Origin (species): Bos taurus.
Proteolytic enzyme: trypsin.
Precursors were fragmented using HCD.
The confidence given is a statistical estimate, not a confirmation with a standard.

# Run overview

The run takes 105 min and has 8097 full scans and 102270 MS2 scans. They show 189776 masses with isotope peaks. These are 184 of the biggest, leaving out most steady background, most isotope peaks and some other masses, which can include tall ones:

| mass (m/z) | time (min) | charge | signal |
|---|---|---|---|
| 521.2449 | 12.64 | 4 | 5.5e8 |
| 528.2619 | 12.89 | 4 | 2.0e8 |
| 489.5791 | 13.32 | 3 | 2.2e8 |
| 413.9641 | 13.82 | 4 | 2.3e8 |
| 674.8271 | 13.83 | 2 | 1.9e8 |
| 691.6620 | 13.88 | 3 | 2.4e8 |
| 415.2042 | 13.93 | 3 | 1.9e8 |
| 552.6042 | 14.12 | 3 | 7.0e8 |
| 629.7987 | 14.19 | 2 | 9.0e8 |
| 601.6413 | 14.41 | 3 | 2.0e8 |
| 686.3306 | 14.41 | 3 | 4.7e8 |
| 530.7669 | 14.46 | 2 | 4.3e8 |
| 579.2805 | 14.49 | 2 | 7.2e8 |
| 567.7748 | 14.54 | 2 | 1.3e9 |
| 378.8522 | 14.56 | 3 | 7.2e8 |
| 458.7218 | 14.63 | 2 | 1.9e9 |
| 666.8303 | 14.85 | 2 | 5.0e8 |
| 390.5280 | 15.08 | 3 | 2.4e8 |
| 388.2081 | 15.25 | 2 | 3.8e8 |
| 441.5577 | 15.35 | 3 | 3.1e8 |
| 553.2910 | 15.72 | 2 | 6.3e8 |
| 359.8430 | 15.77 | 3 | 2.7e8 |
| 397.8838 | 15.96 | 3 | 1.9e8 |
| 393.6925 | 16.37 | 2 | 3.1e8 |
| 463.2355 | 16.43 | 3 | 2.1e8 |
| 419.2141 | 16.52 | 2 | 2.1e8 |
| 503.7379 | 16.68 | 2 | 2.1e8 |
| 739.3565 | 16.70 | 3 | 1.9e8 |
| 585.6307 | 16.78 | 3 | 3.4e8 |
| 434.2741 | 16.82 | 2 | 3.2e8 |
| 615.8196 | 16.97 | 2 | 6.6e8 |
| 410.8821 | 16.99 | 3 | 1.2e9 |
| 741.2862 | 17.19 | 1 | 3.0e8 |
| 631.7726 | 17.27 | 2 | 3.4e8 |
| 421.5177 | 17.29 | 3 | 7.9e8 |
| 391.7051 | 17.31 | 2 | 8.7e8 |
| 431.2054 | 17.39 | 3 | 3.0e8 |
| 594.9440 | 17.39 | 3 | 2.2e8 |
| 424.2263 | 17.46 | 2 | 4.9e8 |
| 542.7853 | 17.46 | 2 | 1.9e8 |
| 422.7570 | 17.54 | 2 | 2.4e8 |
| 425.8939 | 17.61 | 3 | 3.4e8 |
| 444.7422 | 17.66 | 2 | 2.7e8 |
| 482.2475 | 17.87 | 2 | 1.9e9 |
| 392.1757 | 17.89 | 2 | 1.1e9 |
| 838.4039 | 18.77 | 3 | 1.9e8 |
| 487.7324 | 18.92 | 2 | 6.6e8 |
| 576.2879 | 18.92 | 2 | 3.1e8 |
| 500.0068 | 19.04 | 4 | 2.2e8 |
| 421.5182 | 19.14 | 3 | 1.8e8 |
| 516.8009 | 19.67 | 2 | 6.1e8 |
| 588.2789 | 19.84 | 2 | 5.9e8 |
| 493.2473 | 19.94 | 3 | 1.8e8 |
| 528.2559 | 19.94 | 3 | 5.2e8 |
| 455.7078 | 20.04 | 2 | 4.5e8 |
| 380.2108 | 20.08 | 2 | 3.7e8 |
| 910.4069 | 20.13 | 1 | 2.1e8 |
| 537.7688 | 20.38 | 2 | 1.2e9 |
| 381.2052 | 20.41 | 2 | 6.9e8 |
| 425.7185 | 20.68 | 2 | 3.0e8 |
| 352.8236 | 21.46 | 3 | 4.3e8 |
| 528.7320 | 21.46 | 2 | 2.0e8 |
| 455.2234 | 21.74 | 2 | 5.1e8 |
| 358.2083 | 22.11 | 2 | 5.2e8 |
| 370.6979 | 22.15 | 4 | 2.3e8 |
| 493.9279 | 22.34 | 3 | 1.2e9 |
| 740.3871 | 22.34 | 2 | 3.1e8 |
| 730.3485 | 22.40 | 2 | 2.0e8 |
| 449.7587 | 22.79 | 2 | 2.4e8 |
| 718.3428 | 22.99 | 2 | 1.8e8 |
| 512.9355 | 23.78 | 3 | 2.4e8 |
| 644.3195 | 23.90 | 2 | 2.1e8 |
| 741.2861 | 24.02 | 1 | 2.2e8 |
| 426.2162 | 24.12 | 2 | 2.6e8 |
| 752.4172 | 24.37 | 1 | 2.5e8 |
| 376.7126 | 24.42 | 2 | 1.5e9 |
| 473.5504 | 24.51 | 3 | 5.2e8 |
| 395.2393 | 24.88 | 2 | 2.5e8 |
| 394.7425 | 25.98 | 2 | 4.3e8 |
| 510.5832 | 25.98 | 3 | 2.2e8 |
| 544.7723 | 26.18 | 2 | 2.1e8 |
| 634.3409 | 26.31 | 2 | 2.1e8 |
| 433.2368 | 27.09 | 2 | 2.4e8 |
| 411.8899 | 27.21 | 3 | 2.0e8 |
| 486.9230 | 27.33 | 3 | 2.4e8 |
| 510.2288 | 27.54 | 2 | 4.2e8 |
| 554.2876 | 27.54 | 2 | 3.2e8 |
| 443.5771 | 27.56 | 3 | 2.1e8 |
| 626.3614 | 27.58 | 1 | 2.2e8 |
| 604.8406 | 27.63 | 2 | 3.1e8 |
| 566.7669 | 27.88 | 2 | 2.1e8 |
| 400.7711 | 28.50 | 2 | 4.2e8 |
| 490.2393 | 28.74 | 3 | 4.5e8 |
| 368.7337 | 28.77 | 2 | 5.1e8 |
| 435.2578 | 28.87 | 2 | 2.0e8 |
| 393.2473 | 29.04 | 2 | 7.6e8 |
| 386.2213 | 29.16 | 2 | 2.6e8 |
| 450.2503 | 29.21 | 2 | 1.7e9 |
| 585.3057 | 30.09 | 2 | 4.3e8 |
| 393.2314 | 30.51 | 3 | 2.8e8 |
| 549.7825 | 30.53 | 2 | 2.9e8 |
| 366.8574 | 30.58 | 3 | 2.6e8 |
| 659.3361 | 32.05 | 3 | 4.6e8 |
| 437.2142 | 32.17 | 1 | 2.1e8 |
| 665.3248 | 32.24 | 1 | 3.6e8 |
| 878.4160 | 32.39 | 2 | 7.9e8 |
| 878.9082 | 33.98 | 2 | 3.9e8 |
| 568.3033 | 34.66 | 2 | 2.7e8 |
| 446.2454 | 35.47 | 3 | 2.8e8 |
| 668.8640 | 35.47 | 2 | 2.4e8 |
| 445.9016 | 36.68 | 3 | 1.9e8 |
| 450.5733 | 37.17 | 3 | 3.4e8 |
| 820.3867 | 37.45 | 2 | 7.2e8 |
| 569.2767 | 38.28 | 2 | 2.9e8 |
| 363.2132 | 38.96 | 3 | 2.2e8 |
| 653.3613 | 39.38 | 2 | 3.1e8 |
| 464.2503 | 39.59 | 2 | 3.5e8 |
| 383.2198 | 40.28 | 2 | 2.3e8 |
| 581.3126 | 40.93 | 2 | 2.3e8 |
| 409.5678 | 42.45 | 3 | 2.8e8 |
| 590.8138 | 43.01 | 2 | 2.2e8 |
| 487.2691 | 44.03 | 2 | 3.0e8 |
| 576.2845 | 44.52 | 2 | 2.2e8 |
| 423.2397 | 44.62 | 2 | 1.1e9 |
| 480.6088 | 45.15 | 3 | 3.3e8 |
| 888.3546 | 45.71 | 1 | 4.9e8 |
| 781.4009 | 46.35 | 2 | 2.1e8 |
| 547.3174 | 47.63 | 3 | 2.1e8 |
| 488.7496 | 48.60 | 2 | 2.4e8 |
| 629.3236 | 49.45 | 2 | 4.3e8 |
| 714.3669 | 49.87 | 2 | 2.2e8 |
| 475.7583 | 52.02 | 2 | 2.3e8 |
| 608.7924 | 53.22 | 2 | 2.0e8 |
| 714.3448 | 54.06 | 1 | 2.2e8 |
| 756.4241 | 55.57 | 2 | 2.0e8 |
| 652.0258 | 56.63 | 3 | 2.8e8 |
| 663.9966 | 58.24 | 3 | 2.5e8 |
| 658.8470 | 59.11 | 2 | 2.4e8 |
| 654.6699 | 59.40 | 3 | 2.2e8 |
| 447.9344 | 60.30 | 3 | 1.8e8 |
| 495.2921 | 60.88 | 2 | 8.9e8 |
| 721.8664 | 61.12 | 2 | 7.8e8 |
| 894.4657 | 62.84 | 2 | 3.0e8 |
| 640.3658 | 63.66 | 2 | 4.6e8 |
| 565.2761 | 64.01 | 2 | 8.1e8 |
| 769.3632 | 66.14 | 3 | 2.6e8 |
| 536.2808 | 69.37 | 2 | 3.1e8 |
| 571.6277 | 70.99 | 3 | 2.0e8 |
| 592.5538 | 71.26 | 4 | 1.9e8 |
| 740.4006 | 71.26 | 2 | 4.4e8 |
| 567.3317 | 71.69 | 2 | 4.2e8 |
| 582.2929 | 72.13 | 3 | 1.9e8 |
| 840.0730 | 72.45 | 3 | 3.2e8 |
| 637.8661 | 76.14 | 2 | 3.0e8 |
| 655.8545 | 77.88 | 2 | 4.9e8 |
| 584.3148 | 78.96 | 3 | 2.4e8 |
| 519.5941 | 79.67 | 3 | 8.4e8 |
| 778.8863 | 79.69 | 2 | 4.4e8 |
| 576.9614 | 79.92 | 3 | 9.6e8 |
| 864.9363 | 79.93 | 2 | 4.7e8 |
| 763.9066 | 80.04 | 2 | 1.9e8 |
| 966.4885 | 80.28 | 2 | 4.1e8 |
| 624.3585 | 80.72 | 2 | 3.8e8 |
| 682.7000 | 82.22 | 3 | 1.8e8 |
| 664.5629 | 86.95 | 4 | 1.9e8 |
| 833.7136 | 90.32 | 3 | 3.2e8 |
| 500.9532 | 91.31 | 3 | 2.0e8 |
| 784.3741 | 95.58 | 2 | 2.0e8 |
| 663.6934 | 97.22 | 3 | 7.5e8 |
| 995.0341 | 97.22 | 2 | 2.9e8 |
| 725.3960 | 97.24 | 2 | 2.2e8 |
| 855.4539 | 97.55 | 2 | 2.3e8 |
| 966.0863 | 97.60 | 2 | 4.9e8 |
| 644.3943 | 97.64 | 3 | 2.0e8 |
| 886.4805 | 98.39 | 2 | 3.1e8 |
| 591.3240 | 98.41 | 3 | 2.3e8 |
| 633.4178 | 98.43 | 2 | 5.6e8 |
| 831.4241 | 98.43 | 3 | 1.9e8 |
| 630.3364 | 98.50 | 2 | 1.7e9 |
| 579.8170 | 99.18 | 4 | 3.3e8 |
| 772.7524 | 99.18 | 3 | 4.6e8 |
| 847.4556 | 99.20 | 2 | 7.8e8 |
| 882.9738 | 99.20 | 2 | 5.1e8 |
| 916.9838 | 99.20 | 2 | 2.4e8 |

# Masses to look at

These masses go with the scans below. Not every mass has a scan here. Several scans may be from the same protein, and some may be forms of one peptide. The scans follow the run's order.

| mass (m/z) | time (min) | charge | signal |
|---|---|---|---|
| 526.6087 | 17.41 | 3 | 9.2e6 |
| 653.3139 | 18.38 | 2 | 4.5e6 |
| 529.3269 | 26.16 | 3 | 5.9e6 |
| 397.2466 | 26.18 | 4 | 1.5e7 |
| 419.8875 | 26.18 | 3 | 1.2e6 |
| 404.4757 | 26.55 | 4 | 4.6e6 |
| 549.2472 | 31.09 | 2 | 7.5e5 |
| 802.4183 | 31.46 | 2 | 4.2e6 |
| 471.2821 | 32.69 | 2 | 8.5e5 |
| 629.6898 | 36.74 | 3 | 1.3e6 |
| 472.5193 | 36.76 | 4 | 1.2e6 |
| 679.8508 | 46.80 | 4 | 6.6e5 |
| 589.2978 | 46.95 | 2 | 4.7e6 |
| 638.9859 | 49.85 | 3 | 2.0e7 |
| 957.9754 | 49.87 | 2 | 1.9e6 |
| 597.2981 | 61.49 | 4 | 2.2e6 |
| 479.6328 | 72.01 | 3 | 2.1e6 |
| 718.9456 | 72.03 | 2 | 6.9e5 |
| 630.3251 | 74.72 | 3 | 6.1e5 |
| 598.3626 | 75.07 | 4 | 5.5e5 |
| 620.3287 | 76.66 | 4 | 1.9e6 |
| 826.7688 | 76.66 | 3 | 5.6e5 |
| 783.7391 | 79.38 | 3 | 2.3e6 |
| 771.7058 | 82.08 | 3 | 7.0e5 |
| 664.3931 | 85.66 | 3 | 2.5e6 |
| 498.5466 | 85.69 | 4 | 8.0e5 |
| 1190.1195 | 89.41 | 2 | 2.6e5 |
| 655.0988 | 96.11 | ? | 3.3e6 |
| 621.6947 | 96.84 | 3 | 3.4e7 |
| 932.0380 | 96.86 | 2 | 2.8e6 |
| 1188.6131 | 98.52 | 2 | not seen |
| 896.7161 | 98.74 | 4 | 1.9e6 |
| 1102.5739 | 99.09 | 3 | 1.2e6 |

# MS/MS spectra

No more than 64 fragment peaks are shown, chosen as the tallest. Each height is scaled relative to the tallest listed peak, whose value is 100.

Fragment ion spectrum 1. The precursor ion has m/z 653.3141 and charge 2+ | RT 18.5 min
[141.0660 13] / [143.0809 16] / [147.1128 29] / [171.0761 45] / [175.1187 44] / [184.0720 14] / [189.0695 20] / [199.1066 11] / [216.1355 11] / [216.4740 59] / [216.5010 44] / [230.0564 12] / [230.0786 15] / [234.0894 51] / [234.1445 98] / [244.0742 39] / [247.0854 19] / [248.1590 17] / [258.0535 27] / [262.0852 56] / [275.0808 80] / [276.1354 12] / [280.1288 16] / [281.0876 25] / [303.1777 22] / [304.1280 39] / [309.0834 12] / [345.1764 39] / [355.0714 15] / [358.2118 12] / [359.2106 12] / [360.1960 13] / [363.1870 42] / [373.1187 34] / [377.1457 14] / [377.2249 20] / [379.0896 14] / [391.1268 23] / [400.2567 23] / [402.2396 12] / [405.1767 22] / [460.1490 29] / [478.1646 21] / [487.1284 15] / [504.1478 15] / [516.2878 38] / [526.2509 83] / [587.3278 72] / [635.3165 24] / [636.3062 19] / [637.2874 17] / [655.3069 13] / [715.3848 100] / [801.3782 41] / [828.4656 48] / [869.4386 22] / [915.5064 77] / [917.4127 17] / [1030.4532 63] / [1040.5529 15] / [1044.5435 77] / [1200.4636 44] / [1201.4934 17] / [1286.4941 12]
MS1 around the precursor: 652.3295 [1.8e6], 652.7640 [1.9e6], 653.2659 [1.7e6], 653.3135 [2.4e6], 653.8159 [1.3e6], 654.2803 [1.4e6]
Putative IDs:
  C(cam)TESLQANVQR [firm]
Source protein: Large ribosomal subunit protein eL13 (RPL13, Q56JZ1)
Fragment assignments: y1 175.1187, y2 303.1777, y3 402.2396, y4 516.2878, y5 587.3278, y6 715.3848, y7 828.4656, y8 915.5064, y9 1044.5435, b2 262.0852, b3 391.1268, b4 478.1646, b2-H2O 244.0742, b3-H2O 373.1187, b4-H2O 460.1490, a2 234.0894
Apparently also in the isolation window: NC(cam)NDFQYESK, charge 2, m/z 652.76; its peaks: y1 147.1128, y2 234.1445, b2 275.0808, y3 363.1870, b4 504.1478, y4 526.2509, y6 801.3782, y8 1030.4532

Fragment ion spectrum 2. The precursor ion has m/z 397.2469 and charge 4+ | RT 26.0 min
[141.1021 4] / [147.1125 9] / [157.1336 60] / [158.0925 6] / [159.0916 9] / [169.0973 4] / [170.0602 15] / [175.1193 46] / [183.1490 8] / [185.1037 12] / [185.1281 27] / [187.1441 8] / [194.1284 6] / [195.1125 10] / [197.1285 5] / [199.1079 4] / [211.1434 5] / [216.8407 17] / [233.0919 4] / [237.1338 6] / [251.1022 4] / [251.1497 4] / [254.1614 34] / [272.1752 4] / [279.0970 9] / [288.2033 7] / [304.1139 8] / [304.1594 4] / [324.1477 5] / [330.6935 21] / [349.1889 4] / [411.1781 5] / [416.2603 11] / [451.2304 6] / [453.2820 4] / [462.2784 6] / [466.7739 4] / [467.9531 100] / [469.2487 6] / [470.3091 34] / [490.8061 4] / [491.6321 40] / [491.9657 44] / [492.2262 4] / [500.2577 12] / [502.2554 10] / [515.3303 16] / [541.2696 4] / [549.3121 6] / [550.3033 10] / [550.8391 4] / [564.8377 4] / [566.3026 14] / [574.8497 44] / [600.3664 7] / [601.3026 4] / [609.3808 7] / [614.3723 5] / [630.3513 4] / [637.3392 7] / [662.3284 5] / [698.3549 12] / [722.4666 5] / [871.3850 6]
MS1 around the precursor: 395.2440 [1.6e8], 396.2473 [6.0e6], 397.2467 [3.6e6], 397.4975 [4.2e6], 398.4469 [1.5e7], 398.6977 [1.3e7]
Putative IDs:
  IAPRPASGPLRPVVR [good]
Source protein: Large ribosomal subunit protein eL13 (RPL13, Q56JZ1)
Fragment assignments: y1 175.1193, y4 470.3091, y9++ 490.8061, y11++ 574.8497, y13+++ 467.9531, y14+++ 491.6321, b2 185.1281, y1-NH3 158.0925, y4-NH3 453.2820, y5-NH3 609.3808, y6-NH3 722.4666, a2 157.1336, internal-AP-CO 141.1021, internal-AP 169.0973, internal-PL-CO 183.1490, internal-PV 197.1285, internal-PL 211.1434, internal-PR 254.1614, internal-PRPASG 566.3026, y14+++ iso1 491.9657

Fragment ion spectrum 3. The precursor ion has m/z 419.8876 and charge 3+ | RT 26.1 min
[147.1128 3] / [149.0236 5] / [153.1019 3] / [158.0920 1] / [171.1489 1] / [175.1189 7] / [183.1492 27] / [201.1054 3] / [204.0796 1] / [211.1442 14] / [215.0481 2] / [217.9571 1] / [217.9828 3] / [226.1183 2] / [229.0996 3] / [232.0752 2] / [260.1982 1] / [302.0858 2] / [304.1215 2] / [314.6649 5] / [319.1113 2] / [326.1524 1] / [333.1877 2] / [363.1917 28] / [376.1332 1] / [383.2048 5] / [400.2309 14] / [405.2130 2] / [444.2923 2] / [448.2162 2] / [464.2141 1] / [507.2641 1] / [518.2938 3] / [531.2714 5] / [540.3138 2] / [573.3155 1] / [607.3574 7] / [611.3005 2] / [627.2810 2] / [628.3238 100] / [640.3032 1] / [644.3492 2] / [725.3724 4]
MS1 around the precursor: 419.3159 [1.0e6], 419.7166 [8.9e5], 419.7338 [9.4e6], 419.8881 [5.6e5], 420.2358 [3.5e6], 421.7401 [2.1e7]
Putative IDs:
  KGDYYIINGSK [good]
Source protein: Short/branched chain specific acyl-CoA dehydrogenase, mitochondrial (ACADSB, Q5EAD4)
Fragment assignments: y1 147.1128, y4 405.2130, y5 518.2938, b4 464.2141, b5 627.2810

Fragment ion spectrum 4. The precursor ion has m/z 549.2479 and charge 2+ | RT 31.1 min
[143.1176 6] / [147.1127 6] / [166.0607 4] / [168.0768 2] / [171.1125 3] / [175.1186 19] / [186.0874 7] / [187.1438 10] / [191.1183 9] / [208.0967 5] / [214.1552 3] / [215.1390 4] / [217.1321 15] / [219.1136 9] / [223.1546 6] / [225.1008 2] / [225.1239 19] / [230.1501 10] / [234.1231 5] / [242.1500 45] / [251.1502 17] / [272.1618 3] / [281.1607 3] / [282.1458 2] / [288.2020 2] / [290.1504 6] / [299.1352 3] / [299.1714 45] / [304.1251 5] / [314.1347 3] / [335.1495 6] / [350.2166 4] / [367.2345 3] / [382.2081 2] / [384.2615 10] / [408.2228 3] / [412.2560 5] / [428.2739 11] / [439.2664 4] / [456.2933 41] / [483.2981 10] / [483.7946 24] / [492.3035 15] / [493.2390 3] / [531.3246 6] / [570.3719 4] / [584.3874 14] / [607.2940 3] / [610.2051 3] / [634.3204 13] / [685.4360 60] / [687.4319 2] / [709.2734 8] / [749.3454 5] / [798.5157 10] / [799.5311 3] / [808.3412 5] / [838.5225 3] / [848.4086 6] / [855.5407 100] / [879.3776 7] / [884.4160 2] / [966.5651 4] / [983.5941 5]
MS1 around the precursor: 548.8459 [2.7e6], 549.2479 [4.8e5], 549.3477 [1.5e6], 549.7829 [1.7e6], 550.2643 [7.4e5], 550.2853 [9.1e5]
Putative IDs:
  AFAVVC(cam)DC(cam)R [good]
Source protein: Serine/threonine-protein kinase MRCK beta (CDC42BPB, E1BP72)
Fragment assignments: y1 175.1186, y2 335.1495, y4 610.2051, y5 709.2734, y6 808.3412, y7 879.3776, b2 219.1136, b3 290.1504, a2 191.1183
Apparently also in the isolation window: LHVDPENFK, charge 2, m/z 549.78; its peaks: y1 147.1127, b2 251.1502, b3 350.2166, y3 408.2228, y5 634.3204, y6 749.3454, y7 848.4086

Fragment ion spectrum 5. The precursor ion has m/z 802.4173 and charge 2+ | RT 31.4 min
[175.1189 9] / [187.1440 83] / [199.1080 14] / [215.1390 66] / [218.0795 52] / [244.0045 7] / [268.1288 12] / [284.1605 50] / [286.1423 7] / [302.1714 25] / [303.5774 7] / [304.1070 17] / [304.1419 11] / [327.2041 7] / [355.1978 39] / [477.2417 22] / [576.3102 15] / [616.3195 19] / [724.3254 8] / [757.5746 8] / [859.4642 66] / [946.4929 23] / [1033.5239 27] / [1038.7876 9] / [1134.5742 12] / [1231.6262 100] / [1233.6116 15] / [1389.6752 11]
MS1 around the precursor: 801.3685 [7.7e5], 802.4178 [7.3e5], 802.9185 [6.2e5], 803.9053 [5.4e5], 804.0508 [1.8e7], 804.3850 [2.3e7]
Putative IDs:
  TLSAPTSSPSVVSQSR [firm]
Source protein: NADH:ubiquinone oxidoreductase subunit V3 (NDUFV3, A0A3Q1N7L1)
Fragment assignments: y1 175.1189, y4 477.2417, y5 576.3102, y8 859.4642, y9 946.4929, y10 1033.5239, y11 1134.5742, y12 1231.6262, y12++ 616.3195, b2 215.1390, b3 302.1714, b3-H2O 284.1605, b4-H2O 355.1978, a2 187.1440, internal-PT 199.1080, internal-PTS-H2O 268.1288, internal-PTS 286.1423

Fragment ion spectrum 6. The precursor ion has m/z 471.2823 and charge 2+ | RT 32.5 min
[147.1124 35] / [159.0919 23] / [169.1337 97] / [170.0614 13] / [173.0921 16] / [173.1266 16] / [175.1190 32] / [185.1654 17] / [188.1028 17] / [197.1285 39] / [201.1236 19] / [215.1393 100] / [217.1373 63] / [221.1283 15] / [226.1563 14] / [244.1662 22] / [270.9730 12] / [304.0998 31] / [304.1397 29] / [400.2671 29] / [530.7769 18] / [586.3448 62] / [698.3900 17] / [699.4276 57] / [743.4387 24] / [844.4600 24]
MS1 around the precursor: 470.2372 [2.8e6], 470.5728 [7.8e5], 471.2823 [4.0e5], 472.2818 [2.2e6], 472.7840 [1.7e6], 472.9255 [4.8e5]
Putative IDs:
  EILWRPK [firm]
Source protein: Asparagine synthetase [glutamine-hydrolyzing] (ASNS, Q1LZA3)
Fragment assignments: y1 147.1124, y2 244.1662, y3 400.2671, y4 586.3448, y5 699.4276, b5 698.3900, y2-H2O 226.1563, a2 215.1393, immonium W 159.0919

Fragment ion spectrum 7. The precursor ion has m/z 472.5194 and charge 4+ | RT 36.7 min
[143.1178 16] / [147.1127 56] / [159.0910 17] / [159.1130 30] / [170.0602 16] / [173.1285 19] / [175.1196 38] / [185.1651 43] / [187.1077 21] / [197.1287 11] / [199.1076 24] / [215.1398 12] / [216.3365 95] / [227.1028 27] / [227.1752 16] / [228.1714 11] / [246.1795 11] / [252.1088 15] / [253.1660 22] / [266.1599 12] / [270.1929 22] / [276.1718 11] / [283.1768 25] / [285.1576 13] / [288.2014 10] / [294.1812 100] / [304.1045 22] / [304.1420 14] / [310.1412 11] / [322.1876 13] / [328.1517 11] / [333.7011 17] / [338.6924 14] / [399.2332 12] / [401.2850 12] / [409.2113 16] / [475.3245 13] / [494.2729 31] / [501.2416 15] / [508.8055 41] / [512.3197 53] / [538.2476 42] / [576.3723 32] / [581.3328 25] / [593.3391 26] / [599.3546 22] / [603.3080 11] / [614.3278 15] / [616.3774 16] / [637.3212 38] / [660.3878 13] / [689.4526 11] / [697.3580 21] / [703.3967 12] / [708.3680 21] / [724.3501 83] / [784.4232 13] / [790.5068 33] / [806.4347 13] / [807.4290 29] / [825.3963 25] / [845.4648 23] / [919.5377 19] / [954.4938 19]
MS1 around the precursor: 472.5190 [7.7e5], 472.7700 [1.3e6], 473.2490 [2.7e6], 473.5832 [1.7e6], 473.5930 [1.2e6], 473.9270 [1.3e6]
Putative IDs:
  LRLESQGSPETLTSLKK [firm]
Source protein: Very-long-chain (3R)-3-hydroxyacyl-CoA dehydratase 3 (HACD3, A7YY55)
Fragment assignments: y1 147.1127, y4 475.3245, y4+++ 159.1130, y5 576.3723, y6 689.4526, y7 790.5068, y8 919.5377, y9++ 508.8055, b2 270.1929, b4 512.3197, b5 599.3546, b7 784.4232, b2-NH3 253.1660, b5-H2O 581.3328, internal-PET-H2O 310.1412, internal-PET 328.1517, internal-RLE 399.2332
Apparently also in the isolation window: HKLDVTSVEDFK, charge 3, m/z 473.25; its peaks: b2 266.1599, y2 294.1812, y3 409.2113, b4 494.2729, y4 538.2476, b5 593.3391, y5 637.3212, y6 724.3501, y7 825.3963

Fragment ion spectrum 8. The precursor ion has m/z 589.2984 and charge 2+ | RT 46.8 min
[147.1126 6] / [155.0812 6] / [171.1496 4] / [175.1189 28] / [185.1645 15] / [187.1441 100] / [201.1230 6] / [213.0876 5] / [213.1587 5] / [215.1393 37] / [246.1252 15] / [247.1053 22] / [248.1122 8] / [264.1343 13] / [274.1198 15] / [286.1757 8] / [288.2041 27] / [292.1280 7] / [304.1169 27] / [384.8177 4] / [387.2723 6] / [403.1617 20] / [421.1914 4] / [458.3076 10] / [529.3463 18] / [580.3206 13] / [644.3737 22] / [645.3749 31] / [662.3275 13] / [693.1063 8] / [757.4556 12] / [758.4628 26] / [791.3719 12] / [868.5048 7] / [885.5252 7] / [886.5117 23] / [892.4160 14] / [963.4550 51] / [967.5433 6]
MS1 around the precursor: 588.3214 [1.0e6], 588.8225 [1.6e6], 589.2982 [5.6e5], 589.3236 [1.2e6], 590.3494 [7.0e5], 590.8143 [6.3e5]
Putative IDs:
  TLATEMQDLR [firm]
Source protein: Cell cycle and apoptosis regulator 2 (CCAR2, E1B9H3)
Fragment assignments: y1 175.1189, y2 288.2041, y5 662.3275, y6 791.3719, y7 892.4160, y8 963.4550, b2 215.1393, b3 286.1757, a2 187.1441

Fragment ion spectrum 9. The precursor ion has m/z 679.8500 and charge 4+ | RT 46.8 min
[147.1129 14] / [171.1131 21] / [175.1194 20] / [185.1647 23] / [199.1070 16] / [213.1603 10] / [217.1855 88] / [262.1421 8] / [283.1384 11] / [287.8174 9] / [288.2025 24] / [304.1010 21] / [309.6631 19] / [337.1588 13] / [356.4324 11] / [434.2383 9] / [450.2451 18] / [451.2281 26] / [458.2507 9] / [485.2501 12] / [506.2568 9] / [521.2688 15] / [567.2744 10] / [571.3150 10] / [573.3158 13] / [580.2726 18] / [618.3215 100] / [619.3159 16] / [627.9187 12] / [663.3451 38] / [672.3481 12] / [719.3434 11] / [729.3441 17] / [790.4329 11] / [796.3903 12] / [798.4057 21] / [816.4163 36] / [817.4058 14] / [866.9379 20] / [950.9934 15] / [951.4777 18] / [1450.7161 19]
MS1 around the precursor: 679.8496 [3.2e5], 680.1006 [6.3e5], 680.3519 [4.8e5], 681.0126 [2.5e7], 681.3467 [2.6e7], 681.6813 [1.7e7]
Putative IDs:
  VLSDRTPWGLSTHPAGGPAPTPSTGTR [good]
Source protein: NADH:ubiquinone oxidoreductase subunit V3 (NDUFV3, A0A3Q1N7L1)
Fragment assignments: y1 175.1194, y4 434.2383, y5 521.2688, y6 618.3215, y6++ 309.6631, y8 816.4163, y17++ 796.3903, b2 213.1603, b5 571.3150, b13 1450.7161, b17++ 866.9379, b19++ 950.9934, y8-H2O 798.4057, a2 185.1647, internal-PAGG 283.1384, internal-PAGGPA 451.2281

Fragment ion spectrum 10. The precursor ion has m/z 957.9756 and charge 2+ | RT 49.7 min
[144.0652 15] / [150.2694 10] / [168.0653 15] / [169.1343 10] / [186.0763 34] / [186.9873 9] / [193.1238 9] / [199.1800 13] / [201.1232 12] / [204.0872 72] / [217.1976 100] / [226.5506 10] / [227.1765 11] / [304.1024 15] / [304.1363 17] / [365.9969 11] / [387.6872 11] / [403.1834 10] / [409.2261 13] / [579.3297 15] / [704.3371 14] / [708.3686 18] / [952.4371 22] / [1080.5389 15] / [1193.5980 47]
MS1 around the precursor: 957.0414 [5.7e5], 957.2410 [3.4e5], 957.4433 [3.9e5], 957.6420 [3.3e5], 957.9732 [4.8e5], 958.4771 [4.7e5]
Putative IDs:
  LSSDYGVLKEDEGIAYR [firm]
Source protein: Peroxiredoxin-2 (PRDX2, Q9BGI3)
Fragment assignments: y3 409.2261, y5 579.3297, y6 708.3686, y8 952.4371, y9 1080.5389, y10 1193.5980, b2 201.1232, b4 403.1834, b7-H2O 704.3371

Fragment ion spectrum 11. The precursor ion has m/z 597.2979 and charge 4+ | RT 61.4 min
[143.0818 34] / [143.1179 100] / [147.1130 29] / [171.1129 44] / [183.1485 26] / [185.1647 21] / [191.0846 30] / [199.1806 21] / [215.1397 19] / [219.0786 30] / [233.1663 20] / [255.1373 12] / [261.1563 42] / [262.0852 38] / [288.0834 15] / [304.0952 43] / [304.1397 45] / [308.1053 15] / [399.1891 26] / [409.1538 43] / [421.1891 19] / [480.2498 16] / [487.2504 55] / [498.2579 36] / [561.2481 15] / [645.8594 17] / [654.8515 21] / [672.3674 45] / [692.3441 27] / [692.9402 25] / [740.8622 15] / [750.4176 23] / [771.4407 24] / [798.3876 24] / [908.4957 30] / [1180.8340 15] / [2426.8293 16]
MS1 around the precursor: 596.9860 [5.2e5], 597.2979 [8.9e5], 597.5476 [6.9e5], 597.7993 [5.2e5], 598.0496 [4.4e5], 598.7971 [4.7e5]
Putative IDs:
  GITC(cam)FLVDGDTEGLHVGKPENK [firm]
Source protein: Short/branched chain specific acyl-CoA dehydrogenase, mitochondrial (ACADSB, Q5EAD4)
Fragment assignments: y1 147.1130, y2 261.1563, y4 487.2504, y6 672.3674, y7 771.4407, y8 908.4957, y12++ 654.8515, y15++ 798.3876, b2 171.1129, b6 692.3441, b5-H2O 561.2481, a2 143.1179, internal-IT 215.1397, internal-TC(cam) 262.0852, internal-DGD 288.0834, internal-C(cam)F 308.1053, internal-TC(cam)F 409.1538, internal-C(cam)FL 421.1891

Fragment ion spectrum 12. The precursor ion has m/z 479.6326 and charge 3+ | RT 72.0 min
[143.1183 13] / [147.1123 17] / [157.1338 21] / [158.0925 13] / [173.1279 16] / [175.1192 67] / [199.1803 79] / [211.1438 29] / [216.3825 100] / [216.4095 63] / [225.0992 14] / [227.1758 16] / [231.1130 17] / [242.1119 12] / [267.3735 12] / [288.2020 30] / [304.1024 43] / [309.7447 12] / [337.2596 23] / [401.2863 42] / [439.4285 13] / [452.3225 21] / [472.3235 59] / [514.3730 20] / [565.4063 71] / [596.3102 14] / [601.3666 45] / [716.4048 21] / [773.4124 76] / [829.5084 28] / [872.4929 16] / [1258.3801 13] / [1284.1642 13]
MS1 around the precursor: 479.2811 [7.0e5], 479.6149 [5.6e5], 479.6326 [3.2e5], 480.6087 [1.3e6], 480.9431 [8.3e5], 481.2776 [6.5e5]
Putative IDs:
  KLLPLVGDEALIR [firm]
Source protein: Glycogen phosphorylase, brain form (PYGB, Q3B7M9)
Fragment assignments: y1 175.1192, y2 288.2020, y3 401.2863, y4 472.3235, y5 601.3666, y7 773.4124, b4 452.3225, b5 565.4063, y1-NH3 158.0925, b3-H2O 337.2596, internal-LL-CO 199.1803, internal-LP 211.1438, internal-LL 227.1758

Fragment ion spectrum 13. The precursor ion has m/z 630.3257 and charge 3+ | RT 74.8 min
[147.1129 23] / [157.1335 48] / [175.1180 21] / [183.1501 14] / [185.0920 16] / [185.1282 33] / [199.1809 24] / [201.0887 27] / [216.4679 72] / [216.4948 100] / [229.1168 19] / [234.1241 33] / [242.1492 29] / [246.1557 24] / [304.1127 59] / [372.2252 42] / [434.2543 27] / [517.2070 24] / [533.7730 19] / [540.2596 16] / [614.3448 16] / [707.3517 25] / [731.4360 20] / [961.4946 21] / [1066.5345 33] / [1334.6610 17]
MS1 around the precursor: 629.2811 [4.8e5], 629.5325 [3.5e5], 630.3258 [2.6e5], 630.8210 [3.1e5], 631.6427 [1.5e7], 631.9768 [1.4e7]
Putative IDs:
  ALIQYFSPYVSADMRK [good]
Source protein: COP9 signalosome complex subunit 1 (GPS1, A0AAA9S1F3)
Fragment assignments: y1 147.1129, y3 434.2543, y6 707.3517, y9 1066.5345, y9++ 533.7730, b2 185.1282, a2 157.1335

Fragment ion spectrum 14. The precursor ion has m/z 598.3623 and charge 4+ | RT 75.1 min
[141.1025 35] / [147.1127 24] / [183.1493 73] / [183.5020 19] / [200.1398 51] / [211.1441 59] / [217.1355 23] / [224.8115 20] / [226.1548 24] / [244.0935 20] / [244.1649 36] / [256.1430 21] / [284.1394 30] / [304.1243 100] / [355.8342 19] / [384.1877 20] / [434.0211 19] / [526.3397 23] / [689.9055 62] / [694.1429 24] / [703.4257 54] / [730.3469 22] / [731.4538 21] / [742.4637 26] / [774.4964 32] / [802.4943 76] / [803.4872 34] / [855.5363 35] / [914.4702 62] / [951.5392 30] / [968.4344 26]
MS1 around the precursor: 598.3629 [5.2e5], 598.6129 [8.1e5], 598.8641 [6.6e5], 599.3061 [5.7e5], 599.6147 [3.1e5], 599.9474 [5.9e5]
Putative IDs:
  APPRLPAVPLPSAQTLALAGPKPK [good]
Source protein: Serine/threonine-protein kinase MRCK beta (CDC42BPB, E1BP72)
Fragment assignments: y1 147.1127, y2 244.1649, y5 526.3397, y14++ 689.9055, b7 703.4257, b8 802.4943, y2-H2O 226.1548, a2 141.1025, a8 774.4964, internal-PSAQ 384.1877

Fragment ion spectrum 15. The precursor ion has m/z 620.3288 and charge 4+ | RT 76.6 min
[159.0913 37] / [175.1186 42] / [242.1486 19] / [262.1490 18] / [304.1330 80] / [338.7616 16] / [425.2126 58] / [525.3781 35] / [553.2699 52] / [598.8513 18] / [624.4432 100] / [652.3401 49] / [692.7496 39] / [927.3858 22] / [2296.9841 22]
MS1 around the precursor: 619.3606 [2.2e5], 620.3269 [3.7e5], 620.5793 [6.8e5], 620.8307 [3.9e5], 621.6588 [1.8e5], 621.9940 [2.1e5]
Putative IDs:
  KLGLLVFPYTHQNWEVQYSR [good]
Source protein: Protein YIF1A (YIF1A, Q3T196)
Fragment assignments: y1 175.1186, y2 262.1490, y3 425.2126, y4 553.2699, y5 652.3401, b5 525.3781, b6 624.4432, immonium W 159.0913

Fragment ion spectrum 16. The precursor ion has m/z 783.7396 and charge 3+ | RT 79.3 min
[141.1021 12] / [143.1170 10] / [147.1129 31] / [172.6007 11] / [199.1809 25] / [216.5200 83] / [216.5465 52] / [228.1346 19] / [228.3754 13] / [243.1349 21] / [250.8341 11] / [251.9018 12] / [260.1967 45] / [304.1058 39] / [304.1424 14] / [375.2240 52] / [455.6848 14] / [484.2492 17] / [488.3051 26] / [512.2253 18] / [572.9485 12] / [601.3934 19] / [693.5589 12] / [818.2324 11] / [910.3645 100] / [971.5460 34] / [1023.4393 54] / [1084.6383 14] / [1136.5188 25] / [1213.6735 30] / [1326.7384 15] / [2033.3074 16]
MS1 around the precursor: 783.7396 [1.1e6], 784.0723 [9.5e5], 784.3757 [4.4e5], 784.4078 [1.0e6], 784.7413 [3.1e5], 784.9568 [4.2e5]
Putative IDs:
  NGGHETDAQILELNQQLLDLK [firm]
Source protein: Microtubule-associated protein RP/EB family member 3 (MAPRE3, A0AAF6DLX7)
Fragment assignments: y1 147.1129, y2 260.1967, y3 375.2240, y4 488.3051, y5 601.3934, y8 971.5460, y9 1084.6383, y10 1213.6735, y11 1326.7384, b9 910.3645, b9++ 455.6848, b10 1023.4393, b10++ 512.2253, b11 1136.5188, internal-LN 228.1346, internal-LE 243.1349, internal-LNQQ 484.2492

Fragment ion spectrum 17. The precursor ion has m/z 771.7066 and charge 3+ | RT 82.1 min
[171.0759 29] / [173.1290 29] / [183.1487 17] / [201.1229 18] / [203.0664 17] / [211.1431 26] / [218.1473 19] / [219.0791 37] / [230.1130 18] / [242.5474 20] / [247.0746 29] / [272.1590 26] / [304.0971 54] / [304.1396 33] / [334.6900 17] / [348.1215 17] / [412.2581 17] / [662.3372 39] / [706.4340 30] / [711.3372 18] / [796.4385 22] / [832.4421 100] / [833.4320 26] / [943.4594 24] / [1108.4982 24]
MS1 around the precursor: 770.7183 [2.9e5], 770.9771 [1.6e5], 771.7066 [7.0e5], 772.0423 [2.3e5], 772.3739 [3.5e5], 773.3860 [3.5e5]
Putative IDs:
  DMTLIHSYFGSTQGLSDELAK [good]
Source protein: Exocyst complex component 3 (EXOC3, Q0V8C2)
Fragment assignments: y2 218.1473, y6 662.3372, y8 832.4421, b2 247.0746, b3 348.1215, b6 711.3372, b9 1108.4982, y2-NH3 201.1229, y9-NH3 943.4594, a2 219.0791, internal-SD 203.0664, internal-TQ 230.1130

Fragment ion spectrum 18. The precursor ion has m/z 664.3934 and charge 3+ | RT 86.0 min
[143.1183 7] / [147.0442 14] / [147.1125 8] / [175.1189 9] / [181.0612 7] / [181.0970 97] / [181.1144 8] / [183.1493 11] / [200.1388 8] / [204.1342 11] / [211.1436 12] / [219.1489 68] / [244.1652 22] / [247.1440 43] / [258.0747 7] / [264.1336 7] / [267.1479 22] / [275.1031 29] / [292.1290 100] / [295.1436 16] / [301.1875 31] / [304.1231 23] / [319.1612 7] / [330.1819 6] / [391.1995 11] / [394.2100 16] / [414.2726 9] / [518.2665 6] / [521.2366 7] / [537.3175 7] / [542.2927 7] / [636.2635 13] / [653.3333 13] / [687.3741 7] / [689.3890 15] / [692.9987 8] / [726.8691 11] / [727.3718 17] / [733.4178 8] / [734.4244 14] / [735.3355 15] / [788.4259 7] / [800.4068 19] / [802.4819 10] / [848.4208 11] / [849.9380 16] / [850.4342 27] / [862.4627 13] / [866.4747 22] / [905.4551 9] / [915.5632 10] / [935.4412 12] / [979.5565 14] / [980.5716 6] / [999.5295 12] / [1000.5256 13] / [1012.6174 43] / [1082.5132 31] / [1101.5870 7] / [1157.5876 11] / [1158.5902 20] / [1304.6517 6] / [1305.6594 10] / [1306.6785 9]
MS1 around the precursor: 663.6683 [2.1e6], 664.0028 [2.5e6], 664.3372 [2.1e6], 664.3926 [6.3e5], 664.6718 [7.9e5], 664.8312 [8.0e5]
Putative IDs:
  KEGGLGPLNIPLLADVTRK [good]
Source protein: Peroxiredoxin-2 (PRDX2, Q9BGI3)
Fragment assignments: y1 147.1125, y6 689.3890, y7 802.4819, y8 915.5632, y9 1012.6174, b6 542.2927, b9 866.4747, b10 979.5565, b8-H2O 734.4244

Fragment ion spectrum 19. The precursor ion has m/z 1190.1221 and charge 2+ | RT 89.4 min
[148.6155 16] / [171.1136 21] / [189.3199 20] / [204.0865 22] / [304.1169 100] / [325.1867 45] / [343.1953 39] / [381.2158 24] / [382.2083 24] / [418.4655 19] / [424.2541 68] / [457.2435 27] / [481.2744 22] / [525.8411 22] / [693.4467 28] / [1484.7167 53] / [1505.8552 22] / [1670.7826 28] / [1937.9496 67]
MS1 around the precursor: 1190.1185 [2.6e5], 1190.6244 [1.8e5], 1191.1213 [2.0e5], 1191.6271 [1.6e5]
Putative IDs:
  AVATVGPISVAIDAGHTSFQFYK [tentative]
Source protein: Procathepsin L (CTSL, P25975) (or a close relative), if the peptide is right
Fragment assignments: y3 457.2435, y13 1484.7167, y18 1937.9496, b2 171.1136, b4 343.1953, b4-H2O 325.1867, b5-H2O 424.2541, b6-H2O 481.2744

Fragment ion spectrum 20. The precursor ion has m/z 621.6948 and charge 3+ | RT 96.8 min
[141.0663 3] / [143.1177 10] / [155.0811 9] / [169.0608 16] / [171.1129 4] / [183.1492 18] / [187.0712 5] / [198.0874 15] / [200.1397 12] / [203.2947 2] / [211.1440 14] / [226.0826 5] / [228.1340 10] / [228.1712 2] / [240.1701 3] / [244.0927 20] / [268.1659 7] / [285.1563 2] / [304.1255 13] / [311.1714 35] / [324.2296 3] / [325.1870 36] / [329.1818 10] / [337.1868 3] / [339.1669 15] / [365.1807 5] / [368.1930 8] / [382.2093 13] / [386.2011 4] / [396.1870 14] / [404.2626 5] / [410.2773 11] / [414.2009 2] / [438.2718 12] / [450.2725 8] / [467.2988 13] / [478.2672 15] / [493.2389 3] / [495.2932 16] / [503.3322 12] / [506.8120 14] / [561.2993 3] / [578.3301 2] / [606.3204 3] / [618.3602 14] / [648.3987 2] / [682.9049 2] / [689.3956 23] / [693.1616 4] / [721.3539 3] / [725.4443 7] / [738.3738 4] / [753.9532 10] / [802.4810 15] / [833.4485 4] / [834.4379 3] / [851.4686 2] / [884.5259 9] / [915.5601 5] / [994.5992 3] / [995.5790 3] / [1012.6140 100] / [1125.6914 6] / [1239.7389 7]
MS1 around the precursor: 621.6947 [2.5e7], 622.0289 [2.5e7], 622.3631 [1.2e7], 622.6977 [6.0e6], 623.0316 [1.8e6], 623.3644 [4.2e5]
Compared with scan 18, the neutral mass is about 128.10 Da lighter. Shared peaks include scan 18's y6, y7, y8 and y9. Moved by the same mass: that scan's b6 to 414.2009 (b5 here), b9 to 738.3738 (b8 here), b10 to 851.4686 (b9 here).
Putative IDs:
  EGGLGPLNIPLLADVTRK [firm]
Source protein: Peroxiredoxin-2 (PRDX2, Q9BGI3)
Fragment assignments: y3 404.2626, y4 503.3322, y5 618.3602, y6 689.3956, y7 802.4810, y8 915.5601, y9 1012.6140, y9++ 506.8120, y10 1125.6914, y11 1239.7389, y13++ 725.4443, y14++ 753.9532, b2 187.0712, b3 244.0927, b5 414.2009, b8 738.3738, b9 851.4686, y9-H2O 994.5992, y9-NH3 995.5790, b2-H2O 169.0608, b3-H2O 226.0826, b4-H2O 339.1669, b5-H2O 396.1870, b6-H2O 493.2389, b7-H2O 606.3204, b8-NH3 721.3539, b9-H2O 833.4485, b9-NH3 834.4379, a5 386.2011, internal-GL-CO 143.1177, internal-GP 155.0811, internal-GL 171.1129, internal-PL-CO 183.1492, internal-LN-CO 200.1397, internal-PL 211.1440, internal-LN 228.1340, internal-LGP 268.1659, internal-GGLG 285.1563, internal-IPL 324.2296, internal-PLN 325.1870, internal-GPLN 382.2093, internal-PLNI 438.2718

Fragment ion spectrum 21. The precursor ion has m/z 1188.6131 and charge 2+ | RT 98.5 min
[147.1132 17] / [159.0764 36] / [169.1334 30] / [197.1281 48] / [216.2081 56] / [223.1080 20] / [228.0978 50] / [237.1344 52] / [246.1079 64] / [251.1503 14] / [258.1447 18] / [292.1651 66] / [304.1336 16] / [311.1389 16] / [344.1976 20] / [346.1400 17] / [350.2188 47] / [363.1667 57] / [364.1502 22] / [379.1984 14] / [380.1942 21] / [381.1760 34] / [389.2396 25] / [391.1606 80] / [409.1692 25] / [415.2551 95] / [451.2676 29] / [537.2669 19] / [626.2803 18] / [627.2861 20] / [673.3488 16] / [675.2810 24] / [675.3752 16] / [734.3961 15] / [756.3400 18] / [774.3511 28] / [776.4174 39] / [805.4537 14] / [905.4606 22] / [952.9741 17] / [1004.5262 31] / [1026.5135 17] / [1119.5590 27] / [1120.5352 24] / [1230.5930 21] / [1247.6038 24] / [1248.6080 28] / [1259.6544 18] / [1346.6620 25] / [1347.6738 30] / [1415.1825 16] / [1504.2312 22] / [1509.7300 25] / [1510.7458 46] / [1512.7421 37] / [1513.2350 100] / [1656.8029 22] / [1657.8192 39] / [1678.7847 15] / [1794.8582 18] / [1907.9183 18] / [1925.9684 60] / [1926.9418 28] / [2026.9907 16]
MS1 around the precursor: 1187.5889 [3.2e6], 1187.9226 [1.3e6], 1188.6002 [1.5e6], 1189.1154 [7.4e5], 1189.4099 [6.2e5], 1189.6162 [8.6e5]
Putative IDs:
  VHLTPYTVDSPVFDFLELQR [good]
Source protein: Cell cycle and apoptosis regulator 2 (CCAR2, E1B9H3)
Fragment assignments: y6 805.4537, y16 1925.9684, y17 2026.9907, b2 237.1344, b3 350.2188, b4 451.2676, b9 1026.5135, y16-H2O 1907.9183
Apparently also in the isolation window: SASYKPVFVTEITDDLHFYVQDVETGTQLEK, charge 3, m/z 1187.25; its peaks: y1 147.1132, b2 159.0764, b3 246.1079, y3 389.2396, b4 409.1692, b5 537.2669, y7 776.4174, y8 905.4606, y9 1004.5262, y10 1119.5590, y11 1247.6038, y14 1656.8029

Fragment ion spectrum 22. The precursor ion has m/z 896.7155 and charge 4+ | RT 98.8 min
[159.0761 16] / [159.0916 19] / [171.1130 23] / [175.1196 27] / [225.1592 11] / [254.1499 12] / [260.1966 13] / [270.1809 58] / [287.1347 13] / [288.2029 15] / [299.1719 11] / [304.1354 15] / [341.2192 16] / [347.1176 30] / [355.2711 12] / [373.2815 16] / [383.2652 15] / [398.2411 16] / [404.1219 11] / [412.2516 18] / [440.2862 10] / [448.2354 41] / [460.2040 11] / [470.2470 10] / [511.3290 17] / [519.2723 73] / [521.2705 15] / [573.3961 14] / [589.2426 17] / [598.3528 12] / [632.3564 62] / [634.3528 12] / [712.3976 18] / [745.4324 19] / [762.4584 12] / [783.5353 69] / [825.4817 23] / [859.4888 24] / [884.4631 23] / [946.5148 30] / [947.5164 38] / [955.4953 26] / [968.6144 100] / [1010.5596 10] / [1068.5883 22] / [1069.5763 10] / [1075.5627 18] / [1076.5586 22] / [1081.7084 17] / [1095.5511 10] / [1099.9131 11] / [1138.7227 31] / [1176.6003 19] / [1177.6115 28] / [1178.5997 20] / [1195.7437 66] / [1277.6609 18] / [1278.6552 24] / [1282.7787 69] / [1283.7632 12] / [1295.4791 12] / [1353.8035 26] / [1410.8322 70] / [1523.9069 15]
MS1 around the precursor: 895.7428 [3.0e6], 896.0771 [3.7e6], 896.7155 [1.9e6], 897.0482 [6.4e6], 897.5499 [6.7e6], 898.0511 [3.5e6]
Putative IDs:
  SAQPGVLASQVLDLRDEEFSVSSVLASDVIHASR at M+1 [tentative]
Source protein: Serine/threonine-protein kinase MRCK beta (CDC42BPB, E1BP72), if the peptide is right
Fragment assignments: y1 175.1196, y4 470.2470, y8 884.4631, y9 955.4953, y10 1068.5883, b2 159.0761, b3 287.1347

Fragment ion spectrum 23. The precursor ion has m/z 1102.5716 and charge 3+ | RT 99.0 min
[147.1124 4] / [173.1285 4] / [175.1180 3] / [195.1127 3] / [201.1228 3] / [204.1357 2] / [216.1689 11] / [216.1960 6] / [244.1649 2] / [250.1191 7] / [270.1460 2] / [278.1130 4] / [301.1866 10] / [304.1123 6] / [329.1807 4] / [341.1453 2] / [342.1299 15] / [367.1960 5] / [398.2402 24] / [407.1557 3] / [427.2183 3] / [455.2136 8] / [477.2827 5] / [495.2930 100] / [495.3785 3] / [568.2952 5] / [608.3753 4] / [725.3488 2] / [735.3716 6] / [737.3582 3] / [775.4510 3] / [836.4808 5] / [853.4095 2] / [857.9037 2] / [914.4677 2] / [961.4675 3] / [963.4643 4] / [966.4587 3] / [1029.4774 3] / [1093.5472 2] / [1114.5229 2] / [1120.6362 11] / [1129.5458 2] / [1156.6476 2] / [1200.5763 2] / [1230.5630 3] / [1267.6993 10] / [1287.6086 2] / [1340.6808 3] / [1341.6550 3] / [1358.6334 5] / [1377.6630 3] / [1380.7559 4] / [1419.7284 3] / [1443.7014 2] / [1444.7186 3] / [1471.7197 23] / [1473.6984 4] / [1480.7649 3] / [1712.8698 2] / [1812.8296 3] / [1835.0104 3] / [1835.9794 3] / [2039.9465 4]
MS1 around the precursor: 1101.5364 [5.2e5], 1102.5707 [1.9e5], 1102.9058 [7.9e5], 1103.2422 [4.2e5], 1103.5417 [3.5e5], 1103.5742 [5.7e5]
Putative IDs:
  SLQYSRPEGPDGALPEDLLFGNLDLLPPPGK [firm]
Source protein: Cell cycle and apoptosis regulator 2 (CCAR2, E1B9H3)
Fragment assignments: y1 147.1124, y2 204.1357, y3 301.1866, y4 398.2402, y5 495.2930, y6 608.3753, y8 836.4808, y11 1120.6362, y12 1267.6993, y17 1835.0104, b2 201.1228, b3 329.1807, b6 735.3716, b8 961.4675, b11 1230.5630, b12 1287.6086, b13 1358.6334, b14 1471.7197, b17 1812.8296, b18++ 963.4643, b20++ 1093.5472, y28-NH3++ 1480.7649, b25-H2O++ 1340.6808, a2 173.1285, internal-PP 195.1127, internal-PDGA 341.1453, internal-PED 342.1299, internal-LPED 455.2136, internal-PEDLL 568.2952

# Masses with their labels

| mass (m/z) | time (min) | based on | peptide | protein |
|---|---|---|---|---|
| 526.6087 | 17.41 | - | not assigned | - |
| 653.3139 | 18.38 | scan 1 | C(cam)TESLQANVQR | RPL13 |
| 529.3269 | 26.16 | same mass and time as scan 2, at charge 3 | IAPRPASGPLRPVVR | RPL13 |
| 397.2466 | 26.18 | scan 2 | IAPRPASGPLRPVVR | RPL13 |
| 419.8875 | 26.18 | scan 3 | KGDYYIINGSK | ACADSB |
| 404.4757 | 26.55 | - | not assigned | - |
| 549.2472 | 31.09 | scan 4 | AFAVVC(cam)DC(cam)R | CDC42BPB |
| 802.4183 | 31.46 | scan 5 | TLSAPTSSPSVVSQSR | NDUFV3 |
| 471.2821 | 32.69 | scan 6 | EILWRPK | ASNS |
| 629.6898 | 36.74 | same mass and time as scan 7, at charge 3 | LRLESQGSPETLTSLKK | HACD3 |
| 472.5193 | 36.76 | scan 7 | LRLESQGSPETLTSLKK | HACD3 |
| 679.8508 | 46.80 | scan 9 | VLSDRTPWGLSTHPAGGPAPTPSTGTR | NDUFV3 |
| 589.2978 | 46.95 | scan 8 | TLATEMQDLR | CCAR2 |
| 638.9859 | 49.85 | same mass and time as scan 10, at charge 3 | LSSDYGVLKEDEGIAYR | PRDX2 |
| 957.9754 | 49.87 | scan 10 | LSSDYGVLKEDEGIAYR | PRDX2 |
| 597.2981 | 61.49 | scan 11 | GITC(cam)FLVDGDTEGLHVGKPENK | ACADSB |
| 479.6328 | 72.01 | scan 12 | KLLPLVGDEALIR | PYGB |
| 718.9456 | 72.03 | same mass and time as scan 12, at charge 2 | KLLPLVGDEALIR | PYGB |
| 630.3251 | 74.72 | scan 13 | ALIQYFSPYVSADMRK | GPS1 |
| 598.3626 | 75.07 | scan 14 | APPRLPAVPLPSAQTLALAGPKPK | CDC42BPB |
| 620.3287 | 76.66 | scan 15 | KLGLLVFPYTHQNWEVQYSR | YIF1A |
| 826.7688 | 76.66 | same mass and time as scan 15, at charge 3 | KLGLLVFPYTHQNWEVQYSR | YIF1A |
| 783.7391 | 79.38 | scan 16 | NGGHETDAQILELNQQLLDLK | MAPRE3 |
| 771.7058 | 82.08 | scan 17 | DMTLIHSYFGSTQGLSDELAK | EXOC3 |
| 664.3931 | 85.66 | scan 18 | KEGGLGPLNIPLLADVTRK | PRDX2 |
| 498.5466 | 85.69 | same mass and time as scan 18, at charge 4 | KEGGLGPLNIPLLADVTRK | PRDX2 |
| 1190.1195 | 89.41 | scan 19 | AVATVGPISVAIDAGHTSFQFYK (uncertain) | CTSL (or a close relative), if the peptide is right |
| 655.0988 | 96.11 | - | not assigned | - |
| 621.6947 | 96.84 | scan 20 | EGGLGPLNIPLLADVTRK | PRDX2 |
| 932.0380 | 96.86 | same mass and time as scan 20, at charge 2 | EGGLGPLNIPLLADVTRK | PRDX2 |
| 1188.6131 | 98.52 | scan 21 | VHLTPYTVDSPVFDFLELQR | CCAR2 |
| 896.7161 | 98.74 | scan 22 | SAQPGVLASQVLDLRDEEFSVSSVLASDVIHASR at M+1 (uncertain) | CDC42BPB, if the peptide is right |
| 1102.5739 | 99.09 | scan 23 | SLQYSRPEGPDGALPEDLLFGNLDLLPPPGK | CCAR2 |

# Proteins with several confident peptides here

- Scans 1 and 2: 2 peptides of Large ribosomal subunit protein eL13 (RPL13, Q56JZ1). These scans cover residues 46-60 and 106-116 of its 211 residues.
- Scans 3 and 11: 2 peptides of Short/branched chain specific acyl-CoA dehydrogenase, mitochondrial (ACADSB, Q5EAD4). These scans cover residues 195-205 and 231-252 of its 432 residues.
- Scans 4 and 14: 2 peptides of Serine/threonine-protein kinase MRCK beta (CDC42BPB, E1BP72). These scans cover residues 1002-1025 and 1118-1126 of its 1712 residues. Scan 22 may belong here too.
- Scans 5 and 9: 2 peptides of NADH:ubiquinone oxidoreductase subunit V3 (NDUFV3, A0A3Q1N7L1). These scans cover residues 116-131 and 329-355 of its 512 residues.
- Scans 8, 21 and 23: 3 peptides of Cell cycle and apoptosis regulator 2 (CCAR2, E1B9H3). These scans cover residues 226-245, 751-781 and 849-858 of its 916 residues.
- Scans 10, 18 and 20: 3 peptides of Peroxiredoxin-2 (PRDX2, Q9BGI3). These scans cover residues 93-128 of its 199 residues.